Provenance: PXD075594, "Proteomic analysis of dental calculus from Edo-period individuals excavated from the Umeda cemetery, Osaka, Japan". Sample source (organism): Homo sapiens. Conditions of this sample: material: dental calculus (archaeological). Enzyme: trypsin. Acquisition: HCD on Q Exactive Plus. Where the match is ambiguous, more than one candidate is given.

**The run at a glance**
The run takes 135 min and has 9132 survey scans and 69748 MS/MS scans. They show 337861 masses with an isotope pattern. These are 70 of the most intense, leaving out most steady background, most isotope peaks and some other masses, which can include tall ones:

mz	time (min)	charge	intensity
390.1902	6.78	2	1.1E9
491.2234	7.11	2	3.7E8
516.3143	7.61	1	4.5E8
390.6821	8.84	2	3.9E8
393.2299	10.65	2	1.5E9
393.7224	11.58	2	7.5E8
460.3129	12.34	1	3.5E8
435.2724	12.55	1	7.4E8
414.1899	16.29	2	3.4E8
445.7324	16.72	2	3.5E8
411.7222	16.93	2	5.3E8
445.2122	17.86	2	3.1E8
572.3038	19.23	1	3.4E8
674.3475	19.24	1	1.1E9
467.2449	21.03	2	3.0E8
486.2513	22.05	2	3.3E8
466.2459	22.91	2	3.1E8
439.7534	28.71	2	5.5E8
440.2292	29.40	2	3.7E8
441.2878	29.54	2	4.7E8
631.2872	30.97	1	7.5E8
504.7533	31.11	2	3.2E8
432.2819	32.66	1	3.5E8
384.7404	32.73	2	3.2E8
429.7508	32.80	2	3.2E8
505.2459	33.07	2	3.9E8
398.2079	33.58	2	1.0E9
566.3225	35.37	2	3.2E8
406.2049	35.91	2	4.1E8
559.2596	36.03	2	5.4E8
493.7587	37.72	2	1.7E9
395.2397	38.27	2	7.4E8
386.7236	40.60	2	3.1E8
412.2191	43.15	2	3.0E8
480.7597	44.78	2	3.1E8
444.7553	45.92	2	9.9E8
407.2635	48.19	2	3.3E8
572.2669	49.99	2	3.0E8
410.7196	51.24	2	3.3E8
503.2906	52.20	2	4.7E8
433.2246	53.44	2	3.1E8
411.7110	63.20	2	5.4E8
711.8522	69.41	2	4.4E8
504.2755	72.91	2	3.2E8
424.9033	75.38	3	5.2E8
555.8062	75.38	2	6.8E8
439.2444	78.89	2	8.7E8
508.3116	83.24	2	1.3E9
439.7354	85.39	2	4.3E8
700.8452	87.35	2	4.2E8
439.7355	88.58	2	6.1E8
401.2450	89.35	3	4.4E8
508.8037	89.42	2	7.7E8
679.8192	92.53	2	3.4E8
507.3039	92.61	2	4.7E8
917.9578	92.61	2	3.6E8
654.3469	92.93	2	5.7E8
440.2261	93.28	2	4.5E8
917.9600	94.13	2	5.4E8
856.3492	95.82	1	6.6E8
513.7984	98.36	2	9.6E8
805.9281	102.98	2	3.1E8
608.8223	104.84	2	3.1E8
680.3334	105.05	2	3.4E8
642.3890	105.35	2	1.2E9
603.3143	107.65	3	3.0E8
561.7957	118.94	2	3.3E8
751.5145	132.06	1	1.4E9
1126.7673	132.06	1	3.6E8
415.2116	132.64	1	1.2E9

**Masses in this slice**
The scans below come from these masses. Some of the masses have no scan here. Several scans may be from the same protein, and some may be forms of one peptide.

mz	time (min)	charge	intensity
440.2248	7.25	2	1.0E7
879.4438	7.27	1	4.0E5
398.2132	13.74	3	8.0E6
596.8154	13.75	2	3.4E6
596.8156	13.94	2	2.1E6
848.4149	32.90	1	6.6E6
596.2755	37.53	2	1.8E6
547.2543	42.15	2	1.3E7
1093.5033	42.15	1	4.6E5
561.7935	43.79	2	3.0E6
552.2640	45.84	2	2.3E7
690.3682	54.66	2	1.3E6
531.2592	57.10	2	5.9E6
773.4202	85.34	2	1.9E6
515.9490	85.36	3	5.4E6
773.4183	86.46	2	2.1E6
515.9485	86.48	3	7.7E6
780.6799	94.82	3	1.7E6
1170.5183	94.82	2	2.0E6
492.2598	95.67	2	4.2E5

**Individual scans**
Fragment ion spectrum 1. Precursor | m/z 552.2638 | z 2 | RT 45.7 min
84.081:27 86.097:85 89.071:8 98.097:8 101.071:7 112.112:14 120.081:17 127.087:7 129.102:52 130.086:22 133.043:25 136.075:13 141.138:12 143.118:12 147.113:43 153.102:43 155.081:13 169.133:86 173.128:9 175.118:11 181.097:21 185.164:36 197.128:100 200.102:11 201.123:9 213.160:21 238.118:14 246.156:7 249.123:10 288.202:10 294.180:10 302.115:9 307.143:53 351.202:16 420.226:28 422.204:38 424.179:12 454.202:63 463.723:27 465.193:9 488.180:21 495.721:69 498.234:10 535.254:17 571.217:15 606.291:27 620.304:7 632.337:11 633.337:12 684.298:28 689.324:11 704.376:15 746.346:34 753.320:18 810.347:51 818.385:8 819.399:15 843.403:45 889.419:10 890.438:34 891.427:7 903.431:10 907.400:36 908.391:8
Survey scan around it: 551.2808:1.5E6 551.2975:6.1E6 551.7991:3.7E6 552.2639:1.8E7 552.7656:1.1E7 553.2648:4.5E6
Marked peaks: 147.113 is y1, 307.143 is y2, 420.226 is y3, 535.254 is y4, 606.291 is y5, 753.320 is y6, 810.347 is y7, 907.400 is y8, 454.202 is y8++, 197.128 is b2, 294.180 is b3, 351.202 is b4, 498.234 is b5, 684.298 is b7, 129.102 is y1-H2O, 130.086 is y1-NH3, 689.324 is y6-CH4SO, 746.346 is y7-CH4SO, 843.403 is y8-CH4SO, 422.204 is y8-CH4SO++, 620.304 is b7-CH4SO, 112.112 is a1, 169.133 is a2, 127.087 is int GP-CO, 155.081 is int GP, 302.115 is int PGM[+15.9949], 488.180 is int PGM[+15.9949]AD, 84.081 is Imm-K-NH3, 86.097 is Imm-L/I, 133.043 is Imm-C(cam)
Peptide call: [+26.0157]-LGPGM[+15.9949]ADIC[+57.0215]K (fair)
From: Prosaposin (PSAP, P07602), if the peptide is right

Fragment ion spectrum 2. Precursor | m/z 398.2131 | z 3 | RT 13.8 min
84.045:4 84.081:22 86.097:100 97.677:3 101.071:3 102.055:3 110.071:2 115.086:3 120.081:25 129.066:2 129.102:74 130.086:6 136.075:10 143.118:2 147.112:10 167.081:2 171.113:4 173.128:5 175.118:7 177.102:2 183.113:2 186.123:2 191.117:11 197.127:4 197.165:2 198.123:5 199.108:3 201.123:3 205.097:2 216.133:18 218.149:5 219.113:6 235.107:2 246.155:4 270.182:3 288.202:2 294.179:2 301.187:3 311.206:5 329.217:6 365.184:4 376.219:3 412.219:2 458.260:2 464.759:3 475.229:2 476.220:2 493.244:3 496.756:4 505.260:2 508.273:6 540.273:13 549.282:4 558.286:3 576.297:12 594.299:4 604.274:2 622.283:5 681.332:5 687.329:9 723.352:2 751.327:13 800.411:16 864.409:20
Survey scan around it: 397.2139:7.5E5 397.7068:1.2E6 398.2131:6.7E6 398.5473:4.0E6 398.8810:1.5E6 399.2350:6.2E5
Marked peaks: 147.112 is y1, 218.149 is y2, 365.184 is y3, 493.244 is y4, 622.283 is y5, 751.327 is y6, 864.409 is y7, 496.756 is y8++, 540.273 is y9++, 201.123 is b2, 329.217 is b3, 129.102 is y1-H2O, 130.086 is y1-NH3, 301.187 is y3-CH4SO, 475.229 is y4-H2O, 476.220 is y4-NH3, 558.286 is y5-CH4SO, 687.329 is y6-CH4SO, 800.411 is y7-CH4SO, 464.759 is y8-CH4SO++, 508.273 is y9-CH4SO++, 183.113 is b2-H2O, 311.206 is b3-H2O, 173.128 is a2, 458.260 is int SKLE, 84.045 is Imm-E-H2O, 84.081 is Imm-K-NH3, 86.097 is Imm-L/I, 101.071 is Imm-Q, 102.055 is Imm-E
Peptide call: ISKLEQ[+0.9840]QM[+15.9949]AK (firm)
From: Coronin-1C (CORO1C, Q9ULV4)

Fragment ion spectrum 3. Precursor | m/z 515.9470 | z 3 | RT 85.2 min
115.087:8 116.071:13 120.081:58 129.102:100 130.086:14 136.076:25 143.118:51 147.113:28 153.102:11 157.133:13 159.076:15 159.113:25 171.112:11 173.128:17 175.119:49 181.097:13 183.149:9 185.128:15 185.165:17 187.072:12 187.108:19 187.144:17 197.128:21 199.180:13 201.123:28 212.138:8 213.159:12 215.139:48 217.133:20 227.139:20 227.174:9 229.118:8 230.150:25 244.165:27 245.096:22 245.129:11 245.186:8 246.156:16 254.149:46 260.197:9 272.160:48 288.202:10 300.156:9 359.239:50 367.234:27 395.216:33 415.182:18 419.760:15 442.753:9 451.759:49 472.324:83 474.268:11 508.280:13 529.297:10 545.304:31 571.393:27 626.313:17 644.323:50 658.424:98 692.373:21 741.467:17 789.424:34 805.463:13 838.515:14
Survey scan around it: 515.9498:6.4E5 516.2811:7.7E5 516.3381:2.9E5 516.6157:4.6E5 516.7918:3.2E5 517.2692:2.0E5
Marked peaks: 175.119 is y1, 246.156 is y2, 359.239 is y3, 472.324 is y4, 571.393 is y5, 658.424 is y6, 805.463 is y7, 451.759 is y8++, 230.150 is b2, 529.297 is b5, 644.323 is b6, 838.515 is y8-CH4SO, 419.760 is y8-CH4SO++, 442.753 is y8-H2O++, 212.138 is b2-H2O, 626.313 is b6-H2O, 300.156 is int N[+0.9840]AL, 415.182 is int N[+0.9840]ALD
Peptide call: TKN[+0.9840]ALDPM[+15.9949]SVLLAR (good)
From: Lysosomal Pro-X carboxypeptidase (PRCP, P42785)

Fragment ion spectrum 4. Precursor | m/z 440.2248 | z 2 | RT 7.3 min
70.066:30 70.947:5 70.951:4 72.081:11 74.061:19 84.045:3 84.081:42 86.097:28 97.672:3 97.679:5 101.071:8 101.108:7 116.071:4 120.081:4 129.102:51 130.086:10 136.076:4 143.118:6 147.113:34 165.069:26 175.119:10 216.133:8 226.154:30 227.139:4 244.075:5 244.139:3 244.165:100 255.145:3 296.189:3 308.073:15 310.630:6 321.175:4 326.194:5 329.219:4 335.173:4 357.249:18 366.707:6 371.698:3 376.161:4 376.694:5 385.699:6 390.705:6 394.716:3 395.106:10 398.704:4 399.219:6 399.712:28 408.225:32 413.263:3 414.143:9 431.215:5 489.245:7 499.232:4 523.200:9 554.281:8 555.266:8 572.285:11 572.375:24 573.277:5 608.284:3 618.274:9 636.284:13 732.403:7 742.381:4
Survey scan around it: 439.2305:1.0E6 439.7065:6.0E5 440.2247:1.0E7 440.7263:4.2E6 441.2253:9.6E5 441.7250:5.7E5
Marked peaks: 147.113 is y1, 244.165 is y2, 357.249 is y3, 572.375 is y5, 732.403 is y6, 366.707 is y6++, 308.073 is b2, 395.106 is b3, 523.200 is b4, 636.284 is b5, 129.102 is y1-H2O, 130.086 is y1-NH3, 226.154 is y2-H2O, 227.139 is y2-NH3, 244.075 is b2-CH4SO, 572.285 is b5-CH4SO, 618.274 is b5-H2O, 408.225 is precursor-CH4SO++, 431.215 is precursor-H2O++, 216.133 is int SK, 329.219 is int SKL, 376.161 is int C[+57.0215]SK, 489.245 is int C[+57.0215]SKL, 70.066 is Imm-P, 84.081 is Imm-K-NH3, 86.097 is Imm-L/I, 101.108 is Imm-K
Peptide call: M[+15.9949]C[+57.0215]SKLPK (firm)
From: Prosaposin (PSAP, P07602)

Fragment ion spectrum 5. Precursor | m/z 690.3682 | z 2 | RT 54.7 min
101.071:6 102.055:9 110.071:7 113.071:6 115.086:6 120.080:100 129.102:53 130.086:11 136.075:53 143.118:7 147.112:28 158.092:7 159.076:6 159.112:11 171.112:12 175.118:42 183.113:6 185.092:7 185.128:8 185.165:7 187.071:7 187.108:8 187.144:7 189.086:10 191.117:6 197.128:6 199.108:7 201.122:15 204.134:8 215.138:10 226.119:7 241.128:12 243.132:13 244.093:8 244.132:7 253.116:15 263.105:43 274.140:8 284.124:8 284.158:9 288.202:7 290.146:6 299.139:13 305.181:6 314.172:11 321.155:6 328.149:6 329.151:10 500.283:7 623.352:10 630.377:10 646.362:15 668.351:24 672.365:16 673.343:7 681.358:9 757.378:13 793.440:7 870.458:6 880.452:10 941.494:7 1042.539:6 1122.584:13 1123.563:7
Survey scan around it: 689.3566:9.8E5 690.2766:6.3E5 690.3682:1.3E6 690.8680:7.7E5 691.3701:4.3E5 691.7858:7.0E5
Marked peaks: 175.118 is y1, 623.352 is y5, 880.452 is y7, 1122.584 is y9, 500.283 is b4, 757.378 is b6, 870.458 is b7, 941.494 is b8, 1042.539 is b9, 158.092 is y1-NH3, 321.155 is y2-NH3, 241.128 is b2-NH3, 681.358 is precursor-H2O++, 314.172 is int EIA, 101.071 is Imm-Q, 102.055 is Imm-E, 136.075 is Imm-Y
Peptide call: TRLEQEIATYR (firm)
From: Keratin, type I cytoskeletal 14 (KRT14, P02533) (or a close relative), a common contaminant

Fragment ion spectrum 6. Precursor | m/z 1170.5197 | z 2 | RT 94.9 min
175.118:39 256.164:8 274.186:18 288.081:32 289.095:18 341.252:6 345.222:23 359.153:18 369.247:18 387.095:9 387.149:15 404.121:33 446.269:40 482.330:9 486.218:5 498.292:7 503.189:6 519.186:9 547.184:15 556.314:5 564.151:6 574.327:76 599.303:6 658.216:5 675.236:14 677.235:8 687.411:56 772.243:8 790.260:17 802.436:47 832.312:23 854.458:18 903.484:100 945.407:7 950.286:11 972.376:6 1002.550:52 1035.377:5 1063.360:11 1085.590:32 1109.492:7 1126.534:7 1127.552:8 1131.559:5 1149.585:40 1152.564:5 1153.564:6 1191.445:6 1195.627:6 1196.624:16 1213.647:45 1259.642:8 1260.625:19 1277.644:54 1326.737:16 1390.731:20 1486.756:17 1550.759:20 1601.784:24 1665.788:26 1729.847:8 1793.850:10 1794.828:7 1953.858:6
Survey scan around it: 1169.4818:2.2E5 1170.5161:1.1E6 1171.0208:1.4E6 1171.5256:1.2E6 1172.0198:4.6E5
Marked peaks: 175.118 is y1, 274.186 is y2, 345.222 is y3, 446.269 is y4, 574.327 is y5, 687.411 is y6, 802.436 is y7, 903.484 is y8, 1002.550 is y9, 1149.585 is y10, 1277.644 is y11, 1390.731 is y12, 950.286 is b9, 556.314 is y5-H2O, 1085.590 is y10-CH4SO, 1213.647 is y11-CH4SO, 1259.642 is y11-H2O, 1260.625 is y11-NH3, 1326.737 is y12-CH4SO
Peptide call: DNGDVCQDCIQM[+15.9949]VTDIQTAVR (firm)
From: Prosaposin (PSAP, P07602)

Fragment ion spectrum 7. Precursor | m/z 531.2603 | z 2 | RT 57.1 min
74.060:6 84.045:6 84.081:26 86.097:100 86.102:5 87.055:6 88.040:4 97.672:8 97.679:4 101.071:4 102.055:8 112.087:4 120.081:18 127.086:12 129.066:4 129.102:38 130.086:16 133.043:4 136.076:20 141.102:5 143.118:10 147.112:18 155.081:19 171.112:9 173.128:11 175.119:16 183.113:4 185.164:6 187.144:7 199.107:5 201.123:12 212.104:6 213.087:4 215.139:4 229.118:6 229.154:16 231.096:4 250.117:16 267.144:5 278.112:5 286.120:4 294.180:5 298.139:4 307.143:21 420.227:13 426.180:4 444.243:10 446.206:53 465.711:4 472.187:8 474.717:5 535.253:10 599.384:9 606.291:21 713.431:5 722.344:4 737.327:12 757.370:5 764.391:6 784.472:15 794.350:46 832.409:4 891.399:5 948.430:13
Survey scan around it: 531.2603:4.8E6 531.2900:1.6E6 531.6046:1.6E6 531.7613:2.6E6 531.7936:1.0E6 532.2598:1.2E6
Marked peaks: 147.112 is y1, 307.143 is y2, 420.227 is y3, 535.253 is y4, 606.291 is y5, 737.327 is y6, 794.350 is y7, 891.399 is y8, 446.206 is y8++, 948.430 is y9, 474.717 is y9++, 171.112 is b2, 129.102 is y1-H2O, 130.086 is y1-NH3, 465.711 is y9-H2O++, 143.118 is a2, 127.086 is int GP-CO, 155.081 is int GP, 201.123 is int DI-CO, 212.104 is int GPG, 229.118 is int DI, 286.120 is int PGM, 472.187 is int PGMAD, 84.081 is Imm-K-NH3, 86.097 is Imm-L/I, 88.040 is Imm-D, 133.043 is Imm-C(cam)
Peptide call: LGPGMADIC[+57.0215]K (firm)
From: Prosaposin (PSAP, P07602)

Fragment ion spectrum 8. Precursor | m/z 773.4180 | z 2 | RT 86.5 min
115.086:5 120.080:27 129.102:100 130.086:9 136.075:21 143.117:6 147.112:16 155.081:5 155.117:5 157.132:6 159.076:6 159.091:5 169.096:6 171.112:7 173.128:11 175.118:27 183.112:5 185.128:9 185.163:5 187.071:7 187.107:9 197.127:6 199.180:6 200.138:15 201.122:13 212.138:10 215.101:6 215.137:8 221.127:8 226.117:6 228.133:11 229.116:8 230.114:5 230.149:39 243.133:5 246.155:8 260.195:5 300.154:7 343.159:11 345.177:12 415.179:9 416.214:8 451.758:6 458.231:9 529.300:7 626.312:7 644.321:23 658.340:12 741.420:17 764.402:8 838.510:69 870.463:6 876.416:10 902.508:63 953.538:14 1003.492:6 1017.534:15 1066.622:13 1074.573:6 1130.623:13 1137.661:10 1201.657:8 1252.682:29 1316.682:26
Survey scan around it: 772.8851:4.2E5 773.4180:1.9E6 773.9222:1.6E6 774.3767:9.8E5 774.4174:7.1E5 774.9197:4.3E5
The same neutral mass as scan 3, at another charge. Shared peaks include scan 3's b2, b5, b6, y1, y2 and y8++.
Marked peaks: 175.118 is y1, 246.155 is y2, 902.508 is y8, 451.758 is y8++, 1017.534 is y9, 1130.623 is y10, 1201.657 is y11, 1316.682 is y12, 230.149 is b2, 345.177 is b3, 416.214 is b4, 529.300 is b5, 644.321 is b6, 838.510 is y8-CH4SO, 953.538 is y9-CH4SO, 1066.622 is y10-CH4SO, 1137.661 is y11-CH4SO, 1252.682 is y12-CH4SO, 212.138 is b2-H2O, 626.312 is b6-H2O, 741.420 is precursor-CH4SO++, 300.154 is int N[+0.9840]AL, 415.179 is int N[+0.9840]ALD
Peptide call: TKN[+0.9840]ALDPM[+15.9949]SVLLAR (good); TKN[+0.9840]ALDP[+15.9949]MSVLLAR (speculative)
From: Lysosomal Pro-X carboxypeptidase (PRCP, P42785)

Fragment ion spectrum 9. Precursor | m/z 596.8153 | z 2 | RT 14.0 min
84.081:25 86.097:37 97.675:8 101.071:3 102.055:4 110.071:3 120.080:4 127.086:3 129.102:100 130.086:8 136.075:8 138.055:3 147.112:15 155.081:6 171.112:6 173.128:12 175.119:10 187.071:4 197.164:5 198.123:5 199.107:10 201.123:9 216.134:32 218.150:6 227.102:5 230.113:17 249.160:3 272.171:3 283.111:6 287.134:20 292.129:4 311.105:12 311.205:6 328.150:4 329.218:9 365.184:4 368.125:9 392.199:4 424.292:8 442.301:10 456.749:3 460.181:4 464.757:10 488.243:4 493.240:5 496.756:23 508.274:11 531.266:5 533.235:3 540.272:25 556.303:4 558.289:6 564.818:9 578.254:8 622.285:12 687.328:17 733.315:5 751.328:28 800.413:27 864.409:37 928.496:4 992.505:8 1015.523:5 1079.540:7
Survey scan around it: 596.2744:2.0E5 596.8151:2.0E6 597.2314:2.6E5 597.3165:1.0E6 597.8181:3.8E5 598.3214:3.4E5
The same neutral mass as scan 2, in a different charge state and at about the same time. The peaks in common include that scan's y2, y3, y4, y5, y6, y7, y8++ and y9++.
Marked peaks: 147.112 is y1, 218.150 is y2, 365.184 is y3, 493.240 is y4, 622.285 is y5, 751.328 is y6, 864.409 is y7, 992.505 is y8, 496.756 is y8++, 1079.540 is y9, 540.272 is y9++, 201.123 is b2, 329.218 is b3, 442.301 is b4, 488.243 is b8++, 129.102 is y1-H2O, 130.086 is y1-NH3, 558.289 is y5-CH4SO, 687.328 is y6-CH4SO, 733.315 is y6-H2O, 800.413 is y7-CH4SO, 464.757 is y8-CH4SO++, 508.274 is y9-CH4SO++, 531.266 is y9-H2O++, 311.205 is b3-H2O, 424.292 is b4-H2O, 173.128 is a2, 564.818 is precursor-CH4SO++, 84.081 is Imm-K-NH3, 86.097 is Imm-L/I, 101.071 is Imm-Q, 102.055 is Imm-E
Peptide call: ISKLEQ[+0.9840]QM[+15.9949]AK (good); ISKLEQQ[+0.9840]M[+15.9949]AK (speculative)
From: Coronin-1C (CORO1C, Q9ULV4)

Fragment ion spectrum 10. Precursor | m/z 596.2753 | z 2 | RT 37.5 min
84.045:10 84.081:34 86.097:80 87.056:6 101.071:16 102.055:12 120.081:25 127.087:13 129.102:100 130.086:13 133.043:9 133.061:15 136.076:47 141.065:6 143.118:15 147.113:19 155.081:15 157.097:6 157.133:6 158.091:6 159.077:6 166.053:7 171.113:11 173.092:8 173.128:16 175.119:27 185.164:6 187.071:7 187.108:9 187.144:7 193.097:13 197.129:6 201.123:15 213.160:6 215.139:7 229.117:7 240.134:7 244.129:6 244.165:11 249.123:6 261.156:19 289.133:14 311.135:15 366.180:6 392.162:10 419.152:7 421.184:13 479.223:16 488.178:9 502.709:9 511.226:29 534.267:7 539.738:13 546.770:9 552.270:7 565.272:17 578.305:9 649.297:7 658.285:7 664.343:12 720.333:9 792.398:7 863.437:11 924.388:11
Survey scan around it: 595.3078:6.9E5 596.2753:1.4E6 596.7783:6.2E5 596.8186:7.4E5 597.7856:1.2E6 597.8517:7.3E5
Against scan 7, the neutral mass is about 130.03 Da heavier. The peaks in common include scan 7's b2. Moved by the same mass, divided by the ion's charge: that scan's y7 to 924.388 (y8 here), y8++ to 511.226 (y9++ here), y9++ to 539.738 (y10++ here).
Marked peaks: 133.061 is y1, 261.156 is y2, 421.184 is y3, 534.267 is y4, 649.297 is y5, 720.333 is y6, 924.388 is y8, 511.226 is y9++, 539.738 is y10++, 171.113 is b2, 658.285 is b7, 244.129 is y2-NH3, 479.223 is y9-CH4SO++, 502.709 is y9-NH3++, 143.118 is a2, 488.178 is int PGM[+15.9949]AD, 84.081 is Imm-K-NH3, 86.097 is Imm-L/I, 87.056 is Imm-N, 133.043 is Imm-C(cam)
Peptide call: LGPGM[+15.9949]ADIC[+57.0215]KN (good); LGP[+15.9949]GMADIC[+57.0215]KN (speculative)
From: Prosaposin (PSAP, P07602)

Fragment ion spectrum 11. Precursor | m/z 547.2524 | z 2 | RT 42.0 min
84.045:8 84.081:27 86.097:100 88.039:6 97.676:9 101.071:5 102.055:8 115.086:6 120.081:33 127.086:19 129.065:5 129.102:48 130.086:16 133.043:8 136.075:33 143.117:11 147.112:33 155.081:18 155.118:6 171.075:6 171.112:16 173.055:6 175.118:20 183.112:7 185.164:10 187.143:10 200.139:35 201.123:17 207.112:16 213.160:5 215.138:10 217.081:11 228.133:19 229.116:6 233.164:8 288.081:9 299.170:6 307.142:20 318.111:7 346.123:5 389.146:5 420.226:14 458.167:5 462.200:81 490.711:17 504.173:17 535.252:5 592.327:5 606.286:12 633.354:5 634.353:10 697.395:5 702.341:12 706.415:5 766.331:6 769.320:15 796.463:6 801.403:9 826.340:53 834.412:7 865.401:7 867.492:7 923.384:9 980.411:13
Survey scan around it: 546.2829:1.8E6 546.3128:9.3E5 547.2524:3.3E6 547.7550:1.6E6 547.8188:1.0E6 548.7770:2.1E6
Compared with scan 7, the neutral mass is about 31.98 Da heavier. Recurring here: scan 7's b2, y1, y2, y3, y4 and y5. Shifted by that mass, divided by the ion's charge: scan 7's y6 to 769.320, y7 to 826.340, y8 to 923.384, y8++ to 462.200, y9 to 980.411.
Marked peaks: 147.112 is y1, 307.142 is y2, 420.226 is y3, 535.252 is y4, 606.286 is y5, 769.320 is y6, 826.340 is y7, 923.384 is y8, 462.200 is y8++, 980.411 is y9, 490.711 is y9++, 171.112 is b2, 129.102 is y1-H2O, 130.086 is y1-NH3, 143.117 is a2, 127.086 is int GP-CO, 155.081 is int GP, 201.123 is int DI-CO, 229.116 is int DI, 318.111 is int PGM[+31.9898], 389.146 is int DIC[+57.0215], 504.173 is int PGM[+31.9898]AD, 84.081 is Imm-K-NH3, 86.097 is Imm-L/I, 88.039 is Imm-D, 133.043 is Imm-C(cam)
Peptide call: LGPGM[+31.9898]ADIC[+57.0215]K (good)
From: Prosaposin (PSAP, P07602)

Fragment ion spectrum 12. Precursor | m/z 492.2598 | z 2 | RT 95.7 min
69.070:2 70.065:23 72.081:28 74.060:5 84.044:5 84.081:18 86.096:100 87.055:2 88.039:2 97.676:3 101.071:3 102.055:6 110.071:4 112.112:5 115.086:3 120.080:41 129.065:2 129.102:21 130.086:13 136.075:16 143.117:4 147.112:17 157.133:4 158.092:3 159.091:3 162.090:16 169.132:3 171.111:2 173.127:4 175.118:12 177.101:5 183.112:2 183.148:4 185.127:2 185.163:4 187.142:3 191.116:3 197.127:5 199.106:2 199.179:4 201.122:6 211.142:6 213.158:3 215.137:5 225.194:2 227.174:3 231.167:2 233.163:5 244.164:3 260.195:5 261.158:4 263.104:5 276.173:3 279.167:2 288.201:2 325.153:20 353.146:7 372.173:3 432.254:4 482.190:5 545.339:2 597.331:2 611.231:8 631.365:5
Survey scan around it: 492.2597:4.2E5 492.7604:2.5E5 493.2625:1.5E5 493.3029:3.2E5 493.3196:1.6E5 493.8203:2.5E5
Marked peaks: 147.112 is y1, 260.195 is y2, 631.365 is y5, 353.146 is b2, 482.190 is b3, 611.231 is b4, 129.102 is y1-H2O, 130.086 is y1-NH3, 162.090 is a1, 325.153 is a2, 199.179 is int LL-CO, 227.174 is int LL, 372.173 is int EEL, 84.044 is Imm-E-H2O, 84.081 is Imm-K-NH3, 86.096 is Imm-L/I, 102.055 is Imm-E, 136.075 is Imm-Y
Peptide call: [+26.0157]-YYEELLK (fair)
From: Protein FAM91A1 (FAM91A1, Q658Y4), if the peptide is right

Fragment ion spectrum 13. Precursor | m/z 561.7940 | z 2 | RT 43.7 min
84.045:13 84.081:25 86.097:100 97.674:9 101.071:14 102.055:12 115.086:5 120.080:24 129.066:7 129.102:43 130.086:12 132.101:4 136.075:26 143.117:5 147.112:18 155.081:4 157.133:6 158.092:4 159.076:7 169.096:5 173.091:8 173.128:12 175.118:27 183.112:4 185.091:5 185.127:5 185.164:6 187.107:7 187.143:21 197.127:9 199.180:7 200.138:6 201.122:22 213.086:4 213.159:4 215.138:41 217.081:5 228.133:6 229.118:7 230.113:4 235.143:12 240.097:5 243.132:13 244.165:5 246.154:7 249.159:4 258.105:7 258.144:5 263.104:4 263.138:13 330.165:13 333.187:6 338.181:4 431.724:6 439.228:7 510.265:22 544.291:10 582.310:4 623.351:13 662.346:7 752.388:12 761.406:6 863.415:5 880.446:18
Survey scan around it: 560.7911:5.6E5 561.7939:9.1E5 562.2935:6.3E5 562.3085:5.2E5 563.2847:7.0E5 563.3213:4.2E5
Relative to scan 5, the neutral mass is about 257.15 Da lighter. Shared peaks include that scan's y1, y5 and y7. Moved by the same mass: scan 5's b4 to 243.132 (b2 here).
Marked peaks: 175.118 is y1, 338.181 is y2, 439.228 is y3, 510.265 is y4, 623.351 is y5, 752.388 is y6, 880.446 is y7, 243.132 is b2, 158.092 is y1-NH3, 863.415 is y7-NH3, 431.724 is y7-H2O++, 215.138 is a2, 84.045 is Imm-E-H2O, 86.097 is Imm-L/I, 101.071 is Imm-Q, 102.055 is Imm-E, 136.075 is Imm-Y
Peptide call: LEQEIATYR (firm)
From: Keratin, type I cytoskeletal 14 (KRT14, P02533) (or a close relative), a common contaminant

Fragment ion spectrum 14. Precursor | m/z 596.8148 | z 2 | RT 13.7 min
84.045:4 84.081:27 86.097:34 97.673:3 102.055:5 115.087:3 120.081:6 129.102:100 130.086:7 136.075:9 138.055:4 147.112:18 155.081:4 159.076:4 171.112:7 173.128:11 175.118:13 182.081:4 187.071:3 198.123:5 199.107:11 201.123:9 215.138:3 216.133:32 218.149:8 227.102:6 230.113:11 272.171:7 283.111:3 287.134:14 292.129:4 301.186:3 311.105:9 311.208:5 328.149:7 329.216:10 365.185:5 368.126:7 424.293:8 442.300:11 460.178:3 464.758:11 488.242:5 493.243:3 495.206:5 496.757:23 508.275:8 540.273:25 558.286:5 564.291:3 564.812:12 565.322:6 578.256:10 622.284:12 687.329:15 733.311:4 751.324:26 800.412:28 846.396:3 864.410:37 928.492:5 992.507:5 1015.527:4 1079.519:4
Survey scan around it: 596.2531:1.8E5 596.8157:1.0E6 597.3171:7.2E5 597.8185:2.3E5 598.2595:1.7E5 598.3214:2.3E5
Same precursor as scan 9 and at about the same time. Recurring here: scan 9's y3, y4, y5, y6, y7, y8, y8++ and y9++.
Marked peaks: 147.112 is y1, 218.149 is y2, 365.185 is y3, 493.243 is y4, 622.284 is y5, 751.324 is y6, 864.410 is y7, 992.507 is y8, 496.757 is y8++, 540.273 is y9++, 201.123 is b2, 329.216 is b3, 442.300 is b4, 488.242 is b8++, 129.102 is y1-H2O, 130.086 is y1-NH3, 301.186 is y3-CH4SO, 558.286 is y5-CH4SO, 687.329 is y6-CH4SO, 733.311 is y6-H2O, 800.412 is y7-CH4SO, 846.396 is y7-H2O, 464.758 is y8-CH4SO++, 508.275 is y9-CH4SO++, 311.208 is b3-H2O, 424.293 is b4-H2O, 173.128 is a2, 564.812 is precursor-CH4SO++, 84.045 is Imm-E-H2O, 84.081 is Imm-K-NH3, 86.097 is Imm-L/I, 102.055 is Imm-E
Peptide call: ISKLEQ[+0.9840]QM[+15.9949]AK (good); ISKLEQQ[+0.9840]M[+15.9949]AK (speculative)
From: Coronin-1C (CORO1C, Q9ULV4)

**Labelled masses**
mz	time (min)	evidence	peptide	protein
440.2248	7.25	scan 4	M[+15.9949]C[+57.0215]SKLPK	PSAP
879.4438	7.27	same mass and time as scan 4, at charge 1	M[+15.9949]C[+57.0215]SKLPK	PSAP
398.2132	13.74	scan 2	ISKLEQ[+0.9840]QM[+15.9949]AK	CORO1C
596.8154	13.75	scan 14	ISKLEQ[+0.9840]QM[+15.9949]AK (site uncertain)	CORO1C
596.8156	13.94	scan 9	ISKLEQ[+0.9840]QM[+15.9949]AK (site uncertain)	CORO1C
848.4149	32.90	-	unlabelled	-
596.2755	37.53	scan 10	LGPGM[+15.9949]ADIC[+57.0215]KN (site uncertain)	PSAP
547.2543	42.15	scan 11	LGPGM[+31.9898]ADIC[+57.0215]K	PSAP
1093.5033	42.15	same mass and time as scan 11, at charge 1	LGPGM[+31.9898]ADIC[+57.0215]K	PSAP
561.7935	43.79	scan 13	LEQEIATYR	KRT14 (or a close relative), a contaminant
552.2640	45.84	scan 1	[+26.0157]-LGPGM[+15.9949]ADIC[+57.0215]K (uncertain)	PSAP, if the peptide is right
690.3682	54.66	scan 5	TRLEQEIATYR	KRT14 (or a close relative), a contaminant
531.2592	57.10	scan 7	LGPGMADIC[+57.0215]K	PSAP
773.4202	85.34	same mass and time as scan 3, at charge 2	TKN[+0.9840]ALDPM[+15.9949]SVLLAR	PRCP
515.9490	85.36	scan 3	TKN[+0.9840]ALDPM[+15.9949]SVLLAR	PRCP
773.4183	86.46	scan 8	TKN[+0.9840]ALDPM[+15.9949]SVLLAR (site uncertain)	PRCP
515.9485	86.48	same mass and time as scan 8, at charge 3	TKN[+0.9840]ALDPM[+15.9949]SVLLAR (site uncertain)	PRCP
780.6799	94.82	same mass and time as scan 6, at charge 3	DNGDVCQDCIQM[+15.9949]VTDIQTAVR	PSAP
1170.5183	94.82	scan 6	DNGDVCQDCIQM[+15.9949]VTDIQTAVR	PSAP
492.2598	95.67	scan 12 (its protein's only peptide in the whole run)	[+26.0157]-YYEELLK (uncertain)	FAM91A1, if the peptide is right (rests on one peptide)

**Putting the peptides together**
- Scans 4, 6, 7, 10 and 11: 4 peptides of Prosaposin (PSAP, P07602). These scans cover residues 193-213, 233-243 and 345-351 of its 524 residues. Scan 1 may belong here too.
- Scans 5 and 13: 2 peptides of Keratin, type I cytoskeletal 14 (KRT14, P02533), a common contaminant. These scans cover residues 406-416 of its 472 residues. Each could also come from a close relative.